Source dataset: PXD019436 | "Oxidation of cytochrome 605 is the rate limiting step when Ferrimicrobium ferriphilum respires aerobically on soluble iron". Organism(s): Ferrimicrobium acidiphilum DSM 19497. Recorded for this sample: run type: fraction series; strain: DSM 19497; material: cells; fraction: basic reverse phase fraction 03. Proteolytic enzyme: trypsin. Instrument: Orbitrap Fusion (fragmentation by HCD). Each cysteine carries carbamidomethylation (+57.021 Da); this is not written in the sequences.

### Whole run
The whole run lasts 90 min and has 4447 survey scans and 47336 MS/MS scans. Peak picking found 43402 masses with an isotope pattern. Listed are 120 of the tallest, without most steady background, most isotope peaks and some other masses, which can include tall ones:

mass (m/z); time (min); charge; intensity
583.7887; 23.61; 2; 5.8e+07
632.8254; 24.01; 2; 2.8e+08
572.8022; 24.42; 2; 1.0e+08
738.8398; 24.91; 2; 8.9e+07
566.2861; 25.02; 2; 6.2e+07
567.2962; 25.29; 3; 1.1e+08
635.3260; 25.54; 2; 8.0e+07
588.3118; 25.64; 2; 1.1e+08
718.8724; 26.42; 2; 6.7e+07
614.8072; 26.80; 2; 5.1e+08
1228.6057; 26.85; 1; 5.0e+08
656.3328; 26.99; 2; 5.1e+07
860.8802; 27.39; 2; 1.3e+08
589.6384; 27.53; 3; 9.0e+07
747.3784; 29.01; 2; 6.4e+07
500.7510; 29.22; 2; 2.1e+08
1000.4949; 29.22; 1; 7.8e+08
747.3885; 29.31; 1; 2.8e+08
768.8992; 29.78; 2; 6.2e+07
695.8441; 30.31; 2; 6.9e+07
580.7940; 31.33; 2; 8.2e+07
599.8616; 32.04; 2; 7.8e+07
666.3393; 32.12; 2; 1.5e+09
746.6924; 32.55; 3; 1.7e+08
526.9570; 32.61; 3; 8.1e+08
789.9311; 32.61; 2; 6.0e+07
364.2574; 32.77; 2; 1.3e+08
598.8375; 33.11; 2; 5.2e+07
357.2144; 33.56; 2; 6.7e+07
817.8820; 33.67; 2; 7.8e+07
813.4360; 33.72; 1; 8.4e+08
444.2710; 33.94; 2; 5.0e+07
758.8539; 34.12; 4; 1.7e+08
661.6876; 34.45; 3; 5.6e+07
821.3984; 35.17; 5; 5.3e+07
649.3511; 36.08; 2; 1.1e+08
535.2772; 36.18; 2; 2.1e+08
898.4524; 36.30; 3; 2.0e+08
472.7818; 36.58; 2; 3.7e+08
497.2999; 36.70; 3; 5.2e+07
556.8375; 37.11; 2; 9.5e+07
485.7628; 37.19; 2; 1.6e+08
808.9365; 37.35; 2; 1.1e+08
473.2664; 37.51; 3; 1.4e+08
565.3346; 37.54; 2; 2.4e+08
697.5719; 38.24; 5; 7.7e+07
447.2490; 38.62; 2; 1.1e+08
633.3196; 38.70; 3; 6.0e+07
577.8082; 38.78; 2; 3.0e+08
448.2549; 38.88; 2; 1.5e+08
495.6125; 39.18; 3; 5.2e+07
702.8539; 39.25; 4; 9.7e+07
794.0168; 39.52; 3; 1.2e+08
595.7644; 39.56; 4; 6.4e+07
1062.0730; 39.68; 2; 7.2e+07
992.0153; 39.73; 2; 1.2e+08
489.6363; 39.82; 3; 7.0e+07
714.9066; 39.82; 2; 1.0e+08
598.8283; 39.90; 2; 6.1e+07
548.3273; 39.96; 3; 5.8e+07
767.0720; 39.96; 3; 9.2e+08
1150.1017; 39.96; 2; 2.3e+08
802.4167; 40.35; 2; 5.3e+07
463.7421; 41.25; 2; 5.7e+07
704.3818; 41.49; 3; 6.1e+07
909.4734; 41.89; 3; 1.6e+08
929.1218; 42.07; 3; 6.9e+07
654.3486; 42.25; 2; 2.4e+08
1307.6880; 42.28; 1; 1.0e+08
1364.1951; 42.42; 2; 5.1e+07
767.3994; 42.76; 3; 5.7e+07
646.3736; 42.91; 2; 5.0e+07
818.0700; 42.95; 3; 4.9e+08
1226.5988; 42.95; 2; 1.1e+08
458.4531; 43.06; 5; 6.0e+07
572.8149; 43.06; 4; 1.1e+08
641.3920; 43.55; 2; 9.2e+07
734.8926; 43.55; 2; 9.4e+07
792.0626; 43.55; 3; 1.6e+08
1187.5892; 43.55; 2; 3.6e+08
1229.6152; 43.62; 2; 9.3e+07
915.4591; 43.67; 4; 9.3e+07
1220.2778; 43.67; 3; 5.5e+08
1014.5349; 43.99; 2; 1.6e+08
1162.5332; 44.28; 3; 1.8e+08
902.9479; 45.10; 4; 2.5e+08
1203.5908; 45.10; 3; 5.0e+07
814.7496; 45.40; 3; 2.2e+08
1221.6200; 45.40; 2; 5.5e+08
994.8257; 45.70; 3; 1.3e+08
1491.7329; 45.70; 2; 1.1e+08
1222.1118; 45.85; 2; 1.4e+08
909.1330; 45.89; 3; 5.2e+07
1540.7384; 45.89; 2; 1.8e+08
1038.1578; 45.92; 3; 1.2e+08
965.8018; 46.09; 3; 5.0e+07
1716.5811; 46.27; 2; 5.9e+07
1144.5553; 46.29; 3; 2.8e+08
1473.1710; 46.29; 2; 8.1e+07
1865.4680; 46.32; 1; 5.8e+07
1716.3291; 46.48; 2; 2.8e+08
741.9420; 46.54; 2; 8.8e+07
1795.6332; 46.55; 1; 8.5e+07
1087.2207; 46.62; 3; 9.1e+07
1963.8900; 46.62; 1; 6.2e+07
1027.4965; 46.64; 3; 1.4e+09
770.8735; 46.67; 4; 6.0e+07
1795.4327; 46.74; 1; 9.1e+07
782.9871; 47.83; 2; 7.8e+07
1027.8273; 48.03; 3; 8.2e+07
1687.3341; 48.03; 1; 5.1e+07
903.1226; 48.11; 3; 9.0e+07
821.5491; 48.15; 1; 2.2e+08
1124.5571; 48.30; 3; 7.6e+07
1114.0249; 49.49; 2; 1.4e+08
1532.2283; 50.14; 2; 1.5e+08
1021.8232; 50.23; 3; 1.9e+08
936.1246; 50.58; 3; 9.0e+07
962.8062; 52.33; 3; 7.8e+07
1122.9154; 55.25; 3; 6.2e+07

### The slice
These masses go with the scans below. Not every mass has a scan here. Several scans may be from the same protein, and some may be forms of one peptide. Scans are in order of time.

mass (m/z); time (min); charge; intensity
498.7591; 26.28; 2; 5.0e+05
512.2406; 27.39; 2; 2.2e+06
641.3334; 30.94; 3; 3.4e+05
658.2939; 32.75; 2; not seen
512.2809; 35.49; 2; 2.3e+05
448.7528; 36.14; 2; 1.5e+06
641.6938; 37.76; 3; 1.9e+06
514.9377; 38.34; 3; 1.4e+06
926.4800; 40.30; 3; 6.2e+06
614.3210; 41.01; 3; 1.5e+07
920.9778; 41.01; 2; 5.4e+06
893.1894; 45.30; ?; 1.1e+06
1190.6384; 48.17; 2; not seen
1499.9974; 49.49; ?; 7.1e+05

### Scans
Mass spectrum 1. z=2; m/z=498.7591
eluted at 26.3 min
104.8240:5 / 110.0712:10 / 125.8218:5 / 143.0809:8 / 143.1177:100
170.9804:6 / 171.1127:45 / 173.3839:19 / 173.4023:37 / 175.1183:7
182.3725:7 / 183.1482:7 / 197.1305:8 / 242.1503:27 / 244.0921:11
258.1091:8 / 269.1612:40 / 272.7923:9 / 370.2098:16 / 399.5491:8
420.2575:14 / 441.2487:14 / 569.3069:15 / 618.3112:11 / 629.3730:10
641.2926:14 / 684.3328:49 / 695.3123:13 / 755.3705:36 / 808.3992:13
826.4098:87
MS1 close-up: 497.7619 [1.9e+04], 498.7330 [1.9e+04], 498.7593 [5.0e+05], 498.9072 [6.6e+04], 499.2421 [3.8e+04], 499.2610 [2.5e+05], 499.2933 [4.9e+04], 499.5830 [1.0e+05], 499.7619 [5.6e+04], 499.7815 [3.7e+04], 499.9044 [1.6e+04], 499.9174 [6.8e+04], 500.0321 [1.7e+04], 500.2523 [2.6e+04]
First choice: GIAADQATHL
Match probability: 0.99
Other possibilities: none close
Source protein: Histidine--tRNA ligase (hisS, A0A0D8FTV4)
Fragment ions: 269.1612 [y2] | 370.2098 [y3] | 441.2487 [y4] | 569.3069 [y5] | 684.3328 [y6] | 755.3705 [y7] | 826.4098 [y8] | 171.1127 [b2] | 242.1503 [b3] | 808.3992 [y8-18] | 143.1177 [a2] | 143.0809 [int(AA)] | 244.0921 [int(DQ)] | 258.1091 [int(AAD)] | 110.0712 [immonium H]

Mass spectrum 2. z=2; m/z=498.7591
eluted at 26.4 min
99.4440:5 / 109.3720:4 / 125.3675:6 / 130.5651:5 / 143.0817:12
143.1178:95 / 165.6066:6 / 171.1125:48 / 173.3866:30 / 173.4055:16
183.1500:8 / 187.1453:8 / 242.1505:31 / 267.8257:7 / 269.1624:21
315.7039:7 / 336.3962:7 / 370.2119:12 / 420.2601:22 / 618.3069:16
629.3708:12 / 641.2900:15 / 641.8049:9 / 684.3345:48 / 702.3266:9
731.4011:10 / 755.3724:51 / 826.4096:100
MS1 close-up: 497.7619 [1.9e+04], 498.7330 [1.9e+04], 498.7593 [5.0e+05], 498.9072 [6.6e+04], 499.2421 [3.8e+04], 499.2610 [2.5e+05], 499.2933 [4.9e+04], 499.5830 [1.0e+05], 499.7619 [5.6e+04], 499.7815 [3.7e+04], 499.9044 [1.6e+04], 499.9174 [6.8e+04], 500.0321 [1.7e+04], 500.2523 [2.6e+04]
The same precursor as scan 1 and at about the same time. The peaks in common include that scan's b2, b3, y2, y3, y6, y7 and y8.
First choice: GIAADQATHL
Match probability: 0.99
Other possibilities: none close
Source protein: Histidine--tRNA ligase (hisS, A0A0D8FTV4)
Fragment ions: 269.1624 [y2] | 370.2119 [y3] | 684.3345 [y6] | 755.3724 [y7] | 826.4096 [y8] | 171.1125 [b2] | 242.1505 [b3] | 143.1178 [a2] | 143.0817 [int(AA)]

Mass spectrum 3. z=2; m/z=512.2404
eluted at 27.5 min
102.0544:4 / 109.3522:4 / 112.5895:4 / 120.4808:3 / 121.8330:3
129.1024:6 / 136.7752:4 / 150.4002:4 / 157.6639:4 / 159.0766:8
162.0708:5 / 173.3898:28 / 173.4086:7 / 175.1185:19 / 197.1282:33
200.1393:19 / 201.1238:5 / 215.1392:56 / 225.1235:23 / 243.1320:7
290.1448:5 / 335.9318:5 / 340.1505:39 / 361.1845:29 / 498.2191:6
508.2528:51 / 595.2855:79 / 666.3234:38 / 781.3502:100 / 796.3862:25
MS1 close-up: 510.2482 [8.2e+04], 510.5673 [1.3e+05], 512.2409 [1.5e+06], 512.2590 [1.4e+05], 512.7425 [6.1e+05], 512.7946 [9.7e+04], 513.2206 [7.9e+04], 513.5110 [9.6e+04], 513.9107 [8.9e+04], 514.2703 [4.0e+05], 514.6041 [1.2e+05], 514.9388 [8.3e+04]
First choice: ELDASFADR
Match probability: 0.99
Other possibilities: none close
Source protein: Acetyltransferase (GNAT) family protein (FEAC_03650, A0A0D8FYW7)
Fragment ions: 175.1185 [y1] | 290.1448 [y2] | 361.1845 [y3] | 508.2528 [y4] | 595.2855 [y5] | 666.3234 [y6] | 781.3502 [y7] | 243.1320 [b2] | 225.1235 [b2-18] | 340.1505 [b3-18] | 498.2191 [b5-18] | 102.0544 [a1] | 215.1392 [a2] | 159.0766 [int(AS)]

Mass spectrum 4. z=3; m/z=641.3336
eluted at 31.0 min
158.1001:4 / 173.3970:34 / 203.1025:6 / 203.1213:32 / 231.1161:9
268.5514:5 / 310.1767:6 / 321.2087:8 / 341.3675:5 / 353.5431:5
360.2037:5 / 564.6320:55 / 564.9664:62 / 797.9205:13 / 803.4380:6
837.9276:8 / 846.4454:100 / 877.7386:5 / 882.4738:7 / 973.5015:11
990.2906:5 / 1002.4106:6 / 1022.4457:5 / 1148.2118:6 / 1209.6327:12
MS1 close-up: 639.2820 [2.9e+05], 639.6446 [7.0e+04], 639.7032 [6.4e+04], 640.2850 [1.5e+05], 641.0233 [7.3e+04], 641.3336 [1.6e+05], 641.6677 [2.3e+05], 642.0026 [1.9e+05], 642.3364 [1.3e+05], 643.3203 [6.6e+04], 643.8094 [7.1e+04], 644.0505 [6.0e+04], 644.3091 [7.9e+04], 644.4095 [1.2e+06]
First choice: MVPGQTVHVYGQTLTYK
Match probability: 0.90
Other possibilities: none close
Source protein: Cytochrome c-type biogenesis protein CcmF (ccmF, A0A0D8FSX0)
Fragment ions: 310.1767 [y2] | 973.5015 [y8] | 1209.6327 [y10] | 797.9205 [y14^2] | 846.4454 [y15^2] | 564.6320 [y15^3] | 231.1161 [b2] | 837.9276 [y15-17^2] | 203.1213 [a2] | 564.9664 [y15^3 M+1]

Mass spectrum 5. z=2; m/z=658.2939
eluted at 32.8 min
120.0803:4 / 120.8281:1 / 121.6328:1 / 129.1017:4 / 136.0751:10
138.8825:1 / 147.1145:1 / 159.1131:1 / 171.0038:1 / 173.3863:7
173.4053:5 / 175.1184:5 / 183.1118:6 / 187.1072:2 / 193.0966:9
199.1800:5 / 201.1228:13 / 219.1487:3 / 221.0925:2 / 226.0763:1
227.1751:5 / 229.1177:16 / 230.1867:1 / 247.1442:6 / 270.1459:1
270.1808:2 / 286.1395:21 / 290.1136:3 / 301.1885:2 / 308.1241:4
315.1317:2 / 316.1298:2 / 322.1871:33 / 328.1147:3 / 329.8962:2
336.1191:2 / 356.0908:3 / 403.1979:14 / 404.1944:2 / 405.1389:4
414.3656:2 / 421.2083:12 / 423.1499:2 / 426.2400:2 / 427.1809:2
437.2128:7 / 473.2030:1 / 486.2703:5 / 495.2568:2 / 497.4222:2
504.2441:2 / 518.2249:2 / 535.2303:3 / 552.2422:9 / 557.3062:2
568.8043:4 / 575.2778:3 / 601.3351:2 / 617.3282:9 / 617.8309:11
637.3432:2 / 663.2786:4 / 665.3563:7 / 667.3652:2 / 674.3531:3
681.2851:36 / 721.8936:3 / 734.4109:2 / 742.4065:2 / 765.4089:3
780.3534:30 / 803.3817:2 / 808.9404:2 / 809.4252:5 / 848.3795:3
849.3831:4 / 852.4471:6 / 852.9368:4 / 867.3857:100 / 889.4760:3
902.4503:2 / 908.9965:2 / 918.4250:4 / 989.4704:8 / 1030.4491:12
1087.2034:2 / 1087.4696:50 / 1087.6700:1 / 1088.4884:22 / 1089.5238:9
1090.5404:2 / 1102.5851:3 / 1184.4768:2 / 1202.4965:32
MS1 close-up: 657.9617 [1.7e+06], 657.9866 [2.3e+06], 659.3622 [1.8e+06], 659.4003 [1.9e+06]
First choice: LDGYSVEDDFR
Match probability: 0.99
Other possibilities: none close
Source protein: Abortive infection protein-like C-terminal domain-containing protein (FEAC_28650, A0A0D8FT14)
Fragment ions: 175.1184 [y1] | 322.1871 [y2] | 437.2128 [y3] | 552.2422 [y4] | 681.2851 [y5] | 780.3534 [y6] | 867.3857 [y7] | 1030.4491 [y8] | 1087.4696 [y9] | 1202.4965 [y10] | 229.1177 [b2] | 286.1395 [b3] | 663.2786 [y5-18] | 535.2303 [y9-18^2] | 1184.4768 [y10-18] | 518.2249 [b5-18] | 201.1228 [a2] | 159.1131 [int(SV-28)] | 187.1072 [int(SV)] | 193.0966 [int(GY-28)] | 221.0925 [int(GY)] | 290.1136 [int(GYS-18)] | 308.1241 [int(GYS)] | 336.1191 [int(DGY)] | 423.1499 [int(DGYS)] | 120.0803 [immonium F] | 136.0751 [immonium Y]

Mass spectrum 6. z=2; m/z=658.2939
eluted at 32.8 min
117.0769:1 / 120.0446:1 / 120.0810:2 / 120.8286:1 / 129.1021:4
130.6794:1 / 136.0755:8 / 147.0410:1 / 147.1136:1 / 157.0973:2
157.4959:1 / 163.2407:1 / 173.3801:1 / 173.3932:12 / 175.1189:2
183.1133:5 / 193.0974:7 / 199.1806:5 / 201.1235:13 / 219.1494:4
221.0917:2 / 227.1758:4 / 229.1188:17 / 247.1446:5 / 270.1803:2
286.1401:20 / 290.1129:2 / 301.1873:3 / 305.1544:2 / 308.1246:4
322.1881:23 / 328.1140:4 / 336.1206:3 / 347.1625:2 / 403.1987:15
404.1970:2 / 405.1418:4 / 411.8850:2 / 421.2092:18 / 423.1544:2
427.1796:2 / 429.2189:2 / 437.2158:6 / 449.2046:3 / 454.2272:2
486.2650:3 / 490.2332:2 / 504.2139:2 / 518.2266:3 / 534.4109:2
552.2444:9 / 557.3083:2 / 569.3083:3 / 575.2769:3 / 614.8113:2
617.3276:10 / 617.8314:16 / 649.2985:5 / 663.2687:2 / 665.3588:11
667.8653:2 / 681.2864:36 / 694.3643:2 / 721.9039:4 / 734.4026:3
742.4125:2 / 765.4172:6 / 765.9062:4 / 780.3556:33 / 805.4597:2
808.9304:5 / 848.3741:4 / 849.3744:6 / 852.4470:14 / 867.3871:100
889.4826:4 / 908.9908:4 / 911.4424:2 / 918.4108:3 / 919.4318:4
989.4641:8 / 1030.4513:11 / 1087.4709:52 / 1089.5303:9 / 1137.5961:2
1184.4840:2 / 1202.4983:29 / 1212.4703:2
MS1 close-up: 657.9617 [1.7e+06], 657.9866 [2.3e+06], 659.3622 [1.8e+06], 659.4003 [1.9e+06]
Same precursor as scan 5 and at about the same time. Shared peaks include scan 5's y3, y4, y5, y6, y7, y8, y9 and y10.
First choice: LDGYSVEDDFR
Match probability: 0.99
Other possibilities: none close
Source protein: Abortive infection protein-like C-terminal domain-containing protein (FEAC_28650, A0A0D8FT14)
Fragment ions: 175.1189 [y1] | 322.1881 [y2] | 437.2158 [y3] | 552.2444 [y4] | 681.2864 [y5] | 780.3556 [y6] | 867.3871 [y7] | 1030.4513 [y8] | 1087.4709 [y9] | 1202.4983 [y10] | 229.1188 [b2] | 286.1401 [b3] | 449.2046 [b4] | 663.2687 [y5-18] | 849.3744 [y7-18] | 1184.4840 [y10-18] | 518.2266 [b5-18] | 201.1235 [a2] | 421.2092 [a4] | 193.0974 [int(GY-28)] | 221.0917 [int(GY)] | 290.1129 [int(GYS-18)] | 308.1246 [int(GYS)] | 336.1206 [int(DGY)] | 423.1544 [int(DGYS)] | 120.0810 [immonium F] | 136.0755 [immonium Y]

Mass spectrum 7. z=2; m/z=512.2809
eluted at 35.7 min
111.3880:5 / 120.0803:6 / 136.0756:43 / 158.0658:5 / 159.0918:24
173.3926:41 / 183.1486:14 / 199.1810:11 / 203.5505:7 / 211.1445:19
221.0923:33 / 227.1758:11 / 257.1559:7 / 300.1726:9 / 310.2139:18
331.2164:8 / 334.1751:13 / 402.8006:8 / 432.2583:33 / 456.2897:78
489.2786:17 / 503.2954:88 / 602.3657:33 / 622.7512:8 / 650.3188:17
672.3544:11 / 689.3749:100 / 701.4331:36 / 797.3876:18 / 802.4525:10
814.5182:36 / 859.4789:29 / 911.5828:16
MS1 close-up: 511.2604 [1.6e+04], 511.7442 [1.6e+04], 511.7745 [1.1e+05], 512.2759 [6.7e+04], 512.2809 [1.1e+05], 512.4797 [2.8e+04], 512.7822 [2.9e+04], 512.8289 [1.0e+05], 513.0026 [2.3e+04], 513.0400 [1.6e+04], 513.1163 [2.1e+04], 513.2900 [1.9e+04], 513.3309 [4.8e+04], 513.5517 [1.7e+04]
First choice: YGLWATVGR picked at isotope +1
Match probability: 0.80
Other possibilities: none close
Source protein: ATP-dependent Clp protease adapter protein ClpS (clpS, A0A0D8FTN3), if the peptide is right
Fragment ions: 432.2583 [y4] | 503.2954 [y5] | 689.3749 [y6] | 802.4525 [y7] | 859.4789 [y8] | 221.0923 [b2] | 334.1751 [b3] | 672.3544 [y6-17] | 300.1726 [int(LW)] | 136.0756 [immonium Y] | 159.0918 [immonium W]

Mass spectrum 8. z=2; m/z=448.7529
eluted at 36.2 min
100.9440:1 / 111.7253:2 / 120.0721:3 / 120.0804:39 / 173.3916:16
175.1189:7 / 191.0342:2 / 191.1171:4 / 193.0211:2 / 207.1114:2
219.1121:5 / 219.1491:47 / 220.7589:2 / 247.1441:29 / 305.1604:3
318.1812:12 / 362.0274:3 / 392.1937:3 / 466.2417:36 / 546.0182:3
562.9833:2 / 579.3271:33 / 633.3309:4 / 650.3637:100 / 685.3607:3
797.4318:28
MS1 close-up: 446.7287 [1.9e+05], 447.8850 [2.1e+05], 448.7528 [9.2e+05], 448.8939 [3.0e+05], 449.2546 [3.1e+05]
First choice: VFALGSFR
Match probability: 0.99
Other possibilities: none close
Source protein: Diaminopimelate decarboxylase (lysA, A0A0D8FWR6)
Fragment ions: 175.1189 [y1] | 466.2417 [y4] | 579.3271 [y5] | 650.3637 [y6] | 797.4318 [y7] | 247.1441 [b2] | 318.1812 [b3] | 305.1604 [y2-17] | 392.1937 [y3-17] | 633.3309 [y6-17] | 219.1491 [a2] | 191.1171 [int(FA-28)] | 219.1121 [int(FA)] | 120.0804 [immonium F]

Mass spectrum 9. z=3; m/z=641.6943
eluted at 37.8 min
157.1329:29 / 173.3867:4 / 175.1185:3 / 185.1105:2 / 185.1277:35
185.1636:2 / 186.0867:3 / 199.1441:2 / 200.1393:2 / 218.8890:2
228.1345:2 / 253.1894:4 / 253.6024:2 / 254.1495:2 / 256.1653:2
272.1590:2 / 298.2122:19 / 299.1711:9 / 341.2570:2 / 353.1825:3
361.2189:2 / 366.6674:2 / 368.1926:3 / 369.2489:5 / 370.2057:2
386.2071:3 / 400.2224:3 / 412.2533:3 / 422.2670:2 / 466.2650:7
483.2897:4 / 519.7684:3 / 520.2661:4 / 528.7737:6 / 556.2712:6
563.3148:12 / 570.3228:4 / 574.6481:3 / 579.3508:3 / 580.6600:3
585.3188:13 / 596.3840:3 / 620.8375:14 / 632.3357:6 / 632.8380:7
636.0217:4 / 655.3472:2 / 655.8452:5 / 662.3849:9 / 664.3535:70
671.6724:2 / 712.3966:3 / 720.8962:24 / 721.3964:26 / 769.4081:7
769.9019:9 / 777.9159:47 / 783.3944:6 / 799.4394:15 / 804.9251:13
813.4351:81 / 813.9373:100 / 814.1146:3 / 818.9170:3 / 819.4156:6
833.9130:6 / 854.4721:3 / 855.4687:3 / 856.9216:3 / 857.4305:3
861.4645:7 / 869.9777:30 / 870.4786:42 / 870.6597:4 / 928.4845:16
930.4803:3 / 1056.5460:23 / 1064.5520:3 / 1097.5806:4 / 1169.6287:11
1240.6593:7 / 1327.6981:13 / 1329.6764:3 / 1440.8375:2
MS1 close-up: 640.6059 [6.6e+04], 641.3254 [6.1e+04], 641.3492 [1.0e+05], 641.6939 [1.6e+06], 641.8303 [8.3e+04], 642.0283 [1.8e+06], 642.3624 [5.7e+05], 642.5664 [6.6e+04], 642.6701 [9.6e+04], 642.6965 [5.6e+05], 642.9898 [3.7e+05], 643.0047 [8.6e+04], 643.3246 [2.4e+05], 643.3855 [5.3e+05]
First choice: ALIANLSAIQQ[Deamidated]HVTTSVR
Match probability: 0.95
Other possibilities: ALIANLSAIQ[Deamidated]QHVTTSVR - 0.05
Source protein: Histidine--tRNA ligase (hisS, A0A0D8FTV4)
Fragment ions for the leading candidate: 175.1185 [y1] | 361.2189 [y3] | 563.3148 [y5] | 662.3849 [y6] | 799.4394 [y7] | 400.2224 [y7^2] | 928.4845 [y8] | 1056.5460 [y9] | 528.7737 [y9^2] | 1169.6287 [y10] | 585.3188 [y10^2] | 1240.6593 [y11] | 620.8375 [y11^2] | 1327.6981 [y12] | 664.3535 [y12^2] | 720.8962 [y13^2] | 777.9159 [y14^2] | 813.4351 [y15^2] | 869.9777 [y16^2] | 185.1277 [b2] | 298.2122 [b3] | 369.2489 [b4] | 483.2897 [b5] | 596.3840 [b6] | 519.7684 [y9-18^2] | 520.2661 [y9-17^2] | 655.3472 [y12-18^2] | 655.8452 [y12-17^2] | 769.4081 [y14-17^2] | 804.9251 [y15-17^2] | 861.4645 [y16-17^2] | 466.2650 [b5-17] | 579.3508 [b6-17] | 157.1329 [a2] | 341.2570 [a4] | 636.0217 [prec-17^3] | 186.0867 [int(AN)] | 200.1393 [int(NL-28)] | 228.1345 [int(NL)] | 254.1495 [int(LSA-18)] | 272.1590 [int(LSA)] | 299.1711 [int(IAN)] | 412.2533 [int(LIAN)] | 721.3964 [y13^2 M+1] | 813.9373 [y15^2 M+1] | 870.4786 [y16^2 M+1]

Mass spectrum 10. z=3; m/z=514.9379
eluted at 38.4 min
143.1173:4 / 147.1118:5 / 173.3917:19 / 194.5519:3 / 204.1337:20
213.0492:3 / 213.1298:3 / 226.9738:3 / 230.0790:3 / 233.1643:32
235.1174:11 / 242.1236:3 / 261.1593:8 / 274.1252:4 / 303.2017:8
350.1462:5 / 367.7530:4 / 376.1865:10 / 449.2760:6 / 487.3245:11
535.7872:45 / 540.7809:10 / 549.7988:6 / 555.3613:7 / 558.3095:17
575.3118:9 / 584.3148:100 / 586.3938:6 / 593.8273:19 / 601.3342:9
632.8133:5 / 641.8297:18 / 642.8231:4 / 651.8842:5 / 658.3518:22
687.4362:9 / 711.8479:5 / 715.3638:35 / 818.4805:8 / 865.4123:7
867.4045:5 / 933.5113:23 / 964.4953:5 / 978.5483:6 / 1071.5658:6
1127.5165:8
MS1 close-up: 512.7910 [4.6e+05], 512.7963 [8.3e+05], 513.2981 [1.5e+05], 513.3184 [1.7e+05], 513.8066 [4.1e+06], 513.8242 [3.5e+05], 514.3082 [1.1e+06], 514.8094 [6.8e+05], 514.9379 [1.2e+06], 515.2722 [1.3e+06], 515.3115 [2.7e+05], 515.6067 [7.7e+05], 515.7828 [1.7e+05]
First choice: LFDPHDMTVALVGK
Match probability: 0.99
Other possibilities: none close
Source protein: Diaminopimelate decarboxylase (lysA, A0A0D8FWR6)
Fragment ions: 147.1118 [y1] | 204.1337 [y2] | 303.2017 [y3] | 487.3245 [y5] | 586.3938 [y6] | 687.4362 [y7] | 818.4805 [y8] | 933.5113 [y9] | 535.7872 [y10^2] | 584.3148 [y11^2] | 641.8297 [y12^2] | 715.3638 [y13^2] | 261.1593 [b2] | 376.1865 [b3] | 1127.5165 [b10] | 575.3118 [y11-18^2] | 632.8133 [y12-18^2] | 233.1643 [a2] | 235.1174 [int(PH)] | 350.1462 [int(DPH)]

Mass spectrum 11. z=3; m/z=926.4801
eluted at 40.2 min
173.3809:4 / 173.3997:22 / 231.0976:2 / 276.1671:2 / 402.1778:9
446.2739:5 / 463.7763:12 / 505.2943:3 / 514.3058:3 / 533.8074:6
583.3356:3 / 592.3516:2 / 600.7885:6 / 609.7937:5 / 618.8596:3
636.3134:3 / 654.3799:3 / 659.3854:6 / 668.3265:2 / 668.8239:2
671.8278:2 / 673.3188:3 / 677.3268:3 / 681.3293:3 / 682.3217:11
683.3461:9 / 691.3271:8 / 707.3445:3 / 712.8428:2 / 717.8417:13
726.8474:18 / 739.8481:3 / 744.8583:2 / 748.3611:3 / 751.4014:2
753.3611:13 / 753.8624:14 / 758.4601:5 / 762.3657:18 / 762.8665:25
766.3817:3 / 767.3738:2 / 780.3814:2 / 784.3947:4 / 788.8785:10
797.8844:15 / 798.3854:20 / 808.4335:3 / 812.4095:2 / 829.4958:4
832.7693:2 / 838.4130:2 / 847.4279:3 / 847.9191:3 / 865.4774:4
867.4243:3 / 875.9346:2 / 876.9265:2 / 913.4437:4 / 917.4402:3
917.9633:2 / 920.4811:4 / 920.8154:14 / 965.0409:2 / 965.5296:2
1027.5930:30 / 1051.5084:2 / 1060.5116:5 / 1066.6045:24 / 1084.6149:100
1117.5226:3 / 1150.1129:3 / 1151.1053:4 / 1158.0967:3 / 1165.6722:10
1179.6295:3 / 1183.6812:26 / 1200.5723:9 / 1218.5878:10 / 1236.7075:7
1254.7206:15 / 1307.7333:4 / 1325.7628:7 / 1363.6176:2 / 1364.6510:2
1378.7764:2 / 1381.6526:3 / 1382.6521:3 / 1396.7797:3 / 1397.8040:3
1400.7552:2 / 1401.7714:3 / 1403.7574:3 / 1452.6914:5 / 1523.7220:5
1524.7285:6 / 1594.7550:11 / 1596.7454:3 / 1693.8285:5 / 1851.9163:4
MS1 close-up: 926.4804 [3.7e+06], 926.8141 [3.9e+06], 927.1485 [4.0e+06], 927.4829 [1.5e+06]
First choice: TYHPAITQ[Deamidated]FGTYAAAVGTPAVNVGLTR
Match probability: 0.98
Other possibilities: none close
Source protein: Cytochrome c-type biogenesis protein CcmF (ccmF, A0A0D8FSX0)
Fragment ions: 276.1671 [y2] | 446.2739 [y4] | 659.3854 [y6] | 758.4601 [y7] | 829.4958 [y8] | 463.7763 [y9^2] | 1027.5930 [y10] | 514.3058 [y10^2] | 1084.6149 [y11] | 1183.6812 [y12] | 592.3516 [y12^2] | 1254.7206 [y13] | 1325.7628 [y14] | 1396.7797 [y15] | 402.1778 [b3] | 683.3461 [b6] | 784.3947 [b7] | 913.4437 [b8] | 1060.5116 [b9] | 1117.5226 [b10] | 1218.5878 [b11] | 609.7937 [b11^2] | 1381.6526 [b12] | 691.3271 [b12^2] | 1452.6914 [b13] | 726.8474 [b13^2] | 1523.7220 [b14] | 762.3657 [b14^2] | 1594.7550 [b15] | 797.8844 [b15^2] | 1693.8285 [b16] | 847.4279 [b16^2] | 875.9346 [b17^2] | 1851.9163 [b18] | 505.2943 [y10-18^2] | 1066.6045 [y11-18] | 533.8074 [y11-18^2] | 1165.6722 [y12-18] | 583.3356 [y12-18^2] | 1236.7075 [y13-18] | 618.8596 [y13-18^2] | 1307.7333 [y14-18] | 654.3799 [y14-18^2] | 1378.7764 [y15-18] | 1179.6295 [y24-18^2] | 766.3817 [b7-18] | 1200.5723 [b11-18] | 600.7885 [b11-18^2] | 1363.6176 [b12-18] | 682.3217 [b12-18^2] | 717.8417 [b13-18^2] | 753.3611 [b14-18^2] | 753.8624 [b14-17^2] | 788.8785 [b15-18^2] | 838.4130 [b16-18^2] | 867.4243 [b17-17^2] | 917.4402 [b18-18^2] | 1051.5084 [b21-17^2] | 920.4811 [prec-18^3] | 920.8154 [prec-17^3] | 231.0976 [int(TQ[Deamidated])] | 762.8665 [b14^2 M+1] | 798.3854 [b15^2 M+1] | 1382.6521 [b12 M+1] | 1524.7285 [b14 M+1]

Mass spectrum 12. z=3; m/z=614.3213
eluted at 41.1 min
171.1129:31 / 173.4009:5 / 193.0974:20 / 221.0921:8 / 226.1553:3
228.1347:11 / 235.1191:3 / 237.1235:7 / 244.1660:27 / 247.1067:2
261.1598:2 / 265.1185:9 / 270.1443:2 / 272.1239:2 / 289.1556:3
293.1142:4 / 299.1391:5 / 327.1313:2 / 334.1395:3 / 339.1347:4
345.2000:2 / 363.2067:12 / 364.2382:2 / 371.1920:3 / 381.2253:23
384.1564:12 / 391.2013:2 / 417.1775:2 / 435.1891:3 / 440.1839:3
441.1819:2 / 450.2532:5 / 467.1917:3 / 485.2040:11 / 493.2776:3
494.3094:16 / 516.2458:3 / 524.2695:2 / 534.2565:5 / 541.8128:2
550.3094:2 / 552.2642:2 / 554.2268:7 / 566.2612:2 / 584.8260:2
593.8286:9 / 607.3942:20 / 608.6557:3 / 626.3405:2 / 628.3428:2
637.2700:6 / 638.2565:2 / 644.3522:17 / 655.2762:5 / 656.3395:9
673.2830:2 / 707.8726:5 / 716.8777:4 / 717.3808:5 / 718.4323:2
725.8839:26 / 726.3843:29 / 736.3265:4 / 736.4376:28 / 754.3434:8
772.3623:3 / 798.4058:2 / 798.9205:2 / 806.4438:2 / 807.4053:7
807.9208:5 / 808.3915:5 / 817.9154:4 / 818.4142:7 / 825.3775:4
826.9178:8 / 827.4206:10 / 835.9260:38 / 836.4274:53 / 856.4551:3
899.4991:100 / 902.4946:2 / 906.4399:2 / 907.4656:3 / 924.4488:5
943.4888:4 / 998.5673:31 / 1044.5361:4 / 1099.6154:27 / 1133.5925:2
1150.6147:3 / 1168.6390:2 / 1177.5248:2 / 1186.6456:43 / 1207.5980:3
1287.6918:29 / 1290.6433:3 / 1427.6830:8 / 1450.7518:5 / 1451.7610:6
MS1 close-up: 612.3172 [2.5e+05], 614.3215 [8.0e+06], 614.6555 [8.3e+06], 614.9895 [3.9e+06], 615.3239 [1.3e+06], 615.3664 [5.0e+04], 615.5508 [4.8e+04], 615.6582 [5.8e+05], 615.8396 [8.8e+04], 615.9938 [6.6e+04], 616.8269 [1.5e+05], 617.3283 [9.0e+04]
First choice: GIGYYTSTVYEIIHPK
Match probability: 0.99
Other possibilities: none close
Source protein: Histidine--tRNA ligase (hisS, A0A0D8FTV4)
Fragment ions: 244.1660 [y2] | 381.2253 [y3] | 494.3094 [y4] | 607.3942 [y5] | 736.4376 [y6] | 899.4991 [y7] | 450.2532 [y7^2] | 998.5673 [y8] | 1099.6154 [y9] | 550.3094 [y9^2] | 1186.6456 [y10] | 593.8286 [y10^2] | 1287.6918 [y11] | 644.3522 [y11^2] | 1450.7518 [y12] | 725.8839 [y12^2] | 835.9260 [y14^2] | 171.1129 [b2] | 228.1347 [b3] | 391.2013 [b4] | 226.1553 [y2-18] | 718.4323 [y6-18] | 1168.6390 [y10-18] | 584.8260 [y10-18^2] | 716.8777 [y12-18^2] | 798.4058 [y13-18^2] | 826.9178 [y14-18^2] | 827.4206 [y14-17^2] | 825.3775 [b8-18] | 924.4488 [b9-18] | 193.0974 [int(GY-28)] | 221.0921 [int(GY)] | 235.1191 [int(HP)] | 237.1235 [int(YT-28)] | 247.1067 [int(YT-18)] | 265.1185 [int(YT)] | 293.1142 [int(YE)] | 384.1564 [int(GYY)] | 485.2040 [int(GYYT)] | 493.2776 [int(EIIH)] | 717.3808 [y12-18^2 M+1] | 726.3843 [y12^2 M+1] | 836.4274 [y14^2 M+1] | 1451.7610 [y12 M+1]

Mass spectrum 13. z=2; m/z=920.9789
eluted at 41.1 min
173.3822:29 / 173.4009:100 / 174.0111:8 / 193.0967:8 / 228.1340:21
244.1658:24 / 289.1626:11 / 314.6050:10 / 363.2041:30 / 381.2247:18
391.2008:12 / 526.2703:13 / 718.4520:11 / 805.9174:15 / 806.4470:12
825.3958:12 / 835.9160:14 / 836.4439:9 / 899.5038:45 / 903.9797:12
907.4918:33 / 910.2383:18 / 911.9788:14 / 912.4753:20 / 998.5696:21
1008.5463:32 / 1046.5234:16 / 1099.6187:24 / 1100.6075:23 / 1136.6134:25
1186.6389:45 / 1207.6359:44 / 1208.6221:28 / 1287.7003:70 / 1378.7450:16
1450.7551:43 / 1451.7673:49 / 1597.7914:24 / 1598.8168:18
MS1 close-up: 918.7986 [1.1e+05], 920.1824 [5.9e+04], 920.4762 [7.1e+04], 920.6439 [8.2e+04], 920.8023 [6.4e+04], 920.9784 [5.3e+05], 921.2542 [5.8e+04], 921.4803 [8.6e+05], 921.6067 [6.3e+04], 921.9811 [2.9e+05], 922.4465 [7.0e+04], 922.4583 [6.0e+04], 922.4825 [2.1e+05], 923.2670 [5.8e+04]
The same neutral mass as scan 12, in a different charge state and at about the same time. The peaks in common include scan 12's y3, y7, y8, y9, y10, y11, y12 and y14^2.
First choice: GIGYYTSTVYEIIHPK
Match probability: 0.99
Other possibilities: none close
Source protein: Histidine--tRNA ligase (hisS, A0A0D8FTV4)
Fragment ions: 244.1658 [y2] | 381.2247 [y3] | 899.5038 [y7] | 998.5696 [y8] | 1099.6187 [y9] | 1186.6389 [y10] | 1287.7003 [y11] | 1450.7551 [y12] | 835.9160 [y14^2] | 228.1340 [b3] | 391.2008 [b4] | 1597.7914 [b14] | 363.2041 [a4] | 911.9788 [prec-18^2] | 912.4753 [prec-17^2] | 1451.7673 [y12 M+1]

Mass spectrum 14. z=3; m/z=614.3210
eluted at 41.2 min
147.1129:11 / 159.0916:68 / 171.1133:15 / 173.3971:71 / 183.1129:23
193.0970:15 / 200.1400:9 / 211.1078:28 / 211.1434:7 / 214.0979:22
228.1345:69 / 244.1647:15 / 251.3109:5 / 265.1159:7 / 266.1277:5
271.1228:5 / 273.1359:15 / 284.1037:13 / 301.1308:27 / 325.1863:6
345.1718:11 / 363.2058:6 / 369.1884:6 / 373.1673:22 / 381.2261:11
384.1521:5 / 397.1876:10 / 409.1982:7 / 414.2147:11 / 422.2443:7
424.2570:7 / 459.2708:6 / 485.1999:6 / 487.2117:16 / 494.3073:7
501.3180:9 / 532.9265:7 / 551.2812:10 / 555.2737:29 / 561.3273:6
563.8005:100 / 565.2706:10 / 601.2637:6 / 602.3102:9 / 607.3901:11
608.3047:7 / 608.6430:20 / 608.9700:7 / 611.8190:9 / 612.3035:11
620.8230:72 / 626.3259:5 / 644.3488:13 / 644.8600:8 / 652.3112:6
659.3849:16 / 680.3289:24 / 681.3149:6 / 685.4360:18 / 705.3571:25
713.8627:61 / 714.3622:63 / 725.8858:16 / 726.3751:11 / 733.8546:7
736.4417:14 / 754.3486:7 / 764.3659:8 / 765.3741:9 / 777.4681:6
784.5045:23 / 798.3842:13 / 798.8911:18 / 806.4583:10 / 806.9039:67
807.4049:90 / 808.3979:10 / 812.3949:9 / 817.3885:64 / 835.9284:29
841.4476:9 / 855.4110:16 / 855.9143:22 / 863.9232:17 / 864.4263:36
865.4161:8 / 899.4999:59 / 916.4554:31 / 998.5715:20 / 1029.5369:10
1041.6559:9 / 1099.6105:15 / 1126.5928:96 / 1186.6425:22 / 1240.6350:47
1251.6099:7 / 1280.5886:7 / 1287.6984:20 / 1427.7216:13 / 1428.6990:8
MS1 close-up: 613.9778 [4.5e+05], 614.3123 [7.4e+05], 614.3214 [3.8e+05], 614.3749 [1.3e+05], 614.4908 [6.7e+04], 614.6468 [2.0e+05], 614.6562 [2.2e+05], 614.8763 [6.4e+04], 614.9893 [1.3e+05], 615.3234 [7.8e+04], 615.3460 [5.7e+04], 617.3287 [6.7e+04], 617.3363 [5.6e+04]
The same precursor as scan 12 and at about the same time. Shared peaks include that scan's y7, y8, y9, y10, y11, y11^2, y12^2 and y14^2.
First choice: GIGYYTSTVYEIIHPK
Match probability: 0.99
Other possibilities: none close
Source protein: Histidine--tRNA ligase (hisS, A0A0D8FTV4)
Fragment ions: 147.1129 [y1] | 244.1647 [y2] | 381.2261 [y3] | 494.3073 [y4] | 607.3901 [y5] | 736.4417 [y6] | 899.4999 [y7] | 998.5715 [y8] | 1099.6105 [y9] | 1186.6425 [y10] | 1287.6984 [y11] | 644.3488 [y11^2] | 725.8858 [y12^2] | 807.4049 [y13^2] | 835.9284 [y14^2] | 171.1133 [b2] | 228.1345 [b3] | 798.8911 [y13-17^2] | 200.1400 [a3] | 608.6430 [prec-17^3] | 485.1999 [int(GYYT)]

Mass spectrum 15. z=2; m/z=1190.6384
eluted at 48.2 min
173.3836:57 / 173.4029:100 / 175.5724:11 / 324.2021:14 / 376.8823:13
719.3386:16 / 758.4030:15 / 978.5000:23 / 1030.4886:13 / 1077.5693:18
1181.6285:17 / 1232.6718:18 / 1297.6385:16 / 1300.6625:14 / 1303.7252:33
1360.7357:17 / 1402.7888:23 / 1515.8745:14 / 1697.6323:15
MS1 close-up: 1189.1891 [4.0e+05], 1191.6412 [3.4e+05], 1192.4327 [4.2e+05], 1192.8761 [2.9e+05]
First choice: GIAADQATHLVAVLGELSEASSLK
Match probability: 0.60
Other possibilities: none close
Source protein: Histidine--tRNA ligase (hisS, A0A0D8FTV4), if the peptide is right
Fragment ions: 1232.6718 [y12] | 1303.7252 [y13] | 1402.7888 [y14] | 1515.8745 [y15] | 978.5000 [b10] | 1077.5693 [b11] | 1360.7357 [b14] | 1181.6285 [prec-18^2]

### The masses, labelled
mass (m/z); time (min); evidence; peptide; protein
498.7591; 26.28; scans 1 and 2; GIAADQATHL; hisS
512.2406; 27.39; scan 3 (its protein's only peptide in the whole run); ELDASFADR; Acetyltransferase (GNAT) family protein (A0A0D8FYW7) (rests on one peptide)
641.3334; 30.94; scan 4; MVPGQTVHVYGQTLTYK; ccmF
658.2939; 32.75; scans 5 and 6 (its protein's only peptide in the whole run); LDGYSVEDDFR; Abortive infection protein-like C-terminal domain-containing protein (A0A0D8FT14) (rests on one peptide)
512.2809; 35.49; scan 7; YGLWATVGR picked at isotope +1 (uncertain); clpS, if the peptide is right
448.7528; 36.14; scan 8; VFALGSFR; lysA
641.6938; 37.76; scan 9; ALIANLSAIQQ[Deamidated]HVTTSVR (site uncertain); hisS
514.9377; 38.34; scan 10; LFDPHDMTVALVGK; lysA
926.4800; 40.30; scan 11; TYHPAITQ[Deamidated]FGTYAAAVGTPAVNVGLTR; ccmF
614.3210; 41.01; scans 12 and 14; GIGYYTSTVYEIIHPK; hisS
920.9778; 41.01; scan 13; GIGYYTSTVYEIIHPK; hisS
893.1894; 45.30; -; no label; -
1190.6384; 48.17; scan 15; GIAADQATHLVAVLGELSEASSLK (uncertain); hisS, if the peptide is right
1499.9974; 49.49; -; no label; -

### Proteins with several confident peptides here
- Scans 1, 2, 9, 12, 13 and 14: 3 peptides of Histidine--tRNA ligase (hisS, A0A0D8FTV4). These scans cover residues 219-228, 252-269 and 282-297 of its 424 residues. Scan 15 may belong here too.
- Scans 4 and 11: 2 peptides of Cytochrome c-type biogenesis protein CcmF (ccmF, A0A0D8FSX0). These scans cover residues 520-536 and 560-586 of its 656 residues.
- Scans 8 and 10: 2 peptides of Diaminopimelate decarboxylase (lysA, A0A0D8FWR6). These scans cover residues 213-220 and 337-350 of its 425 residues.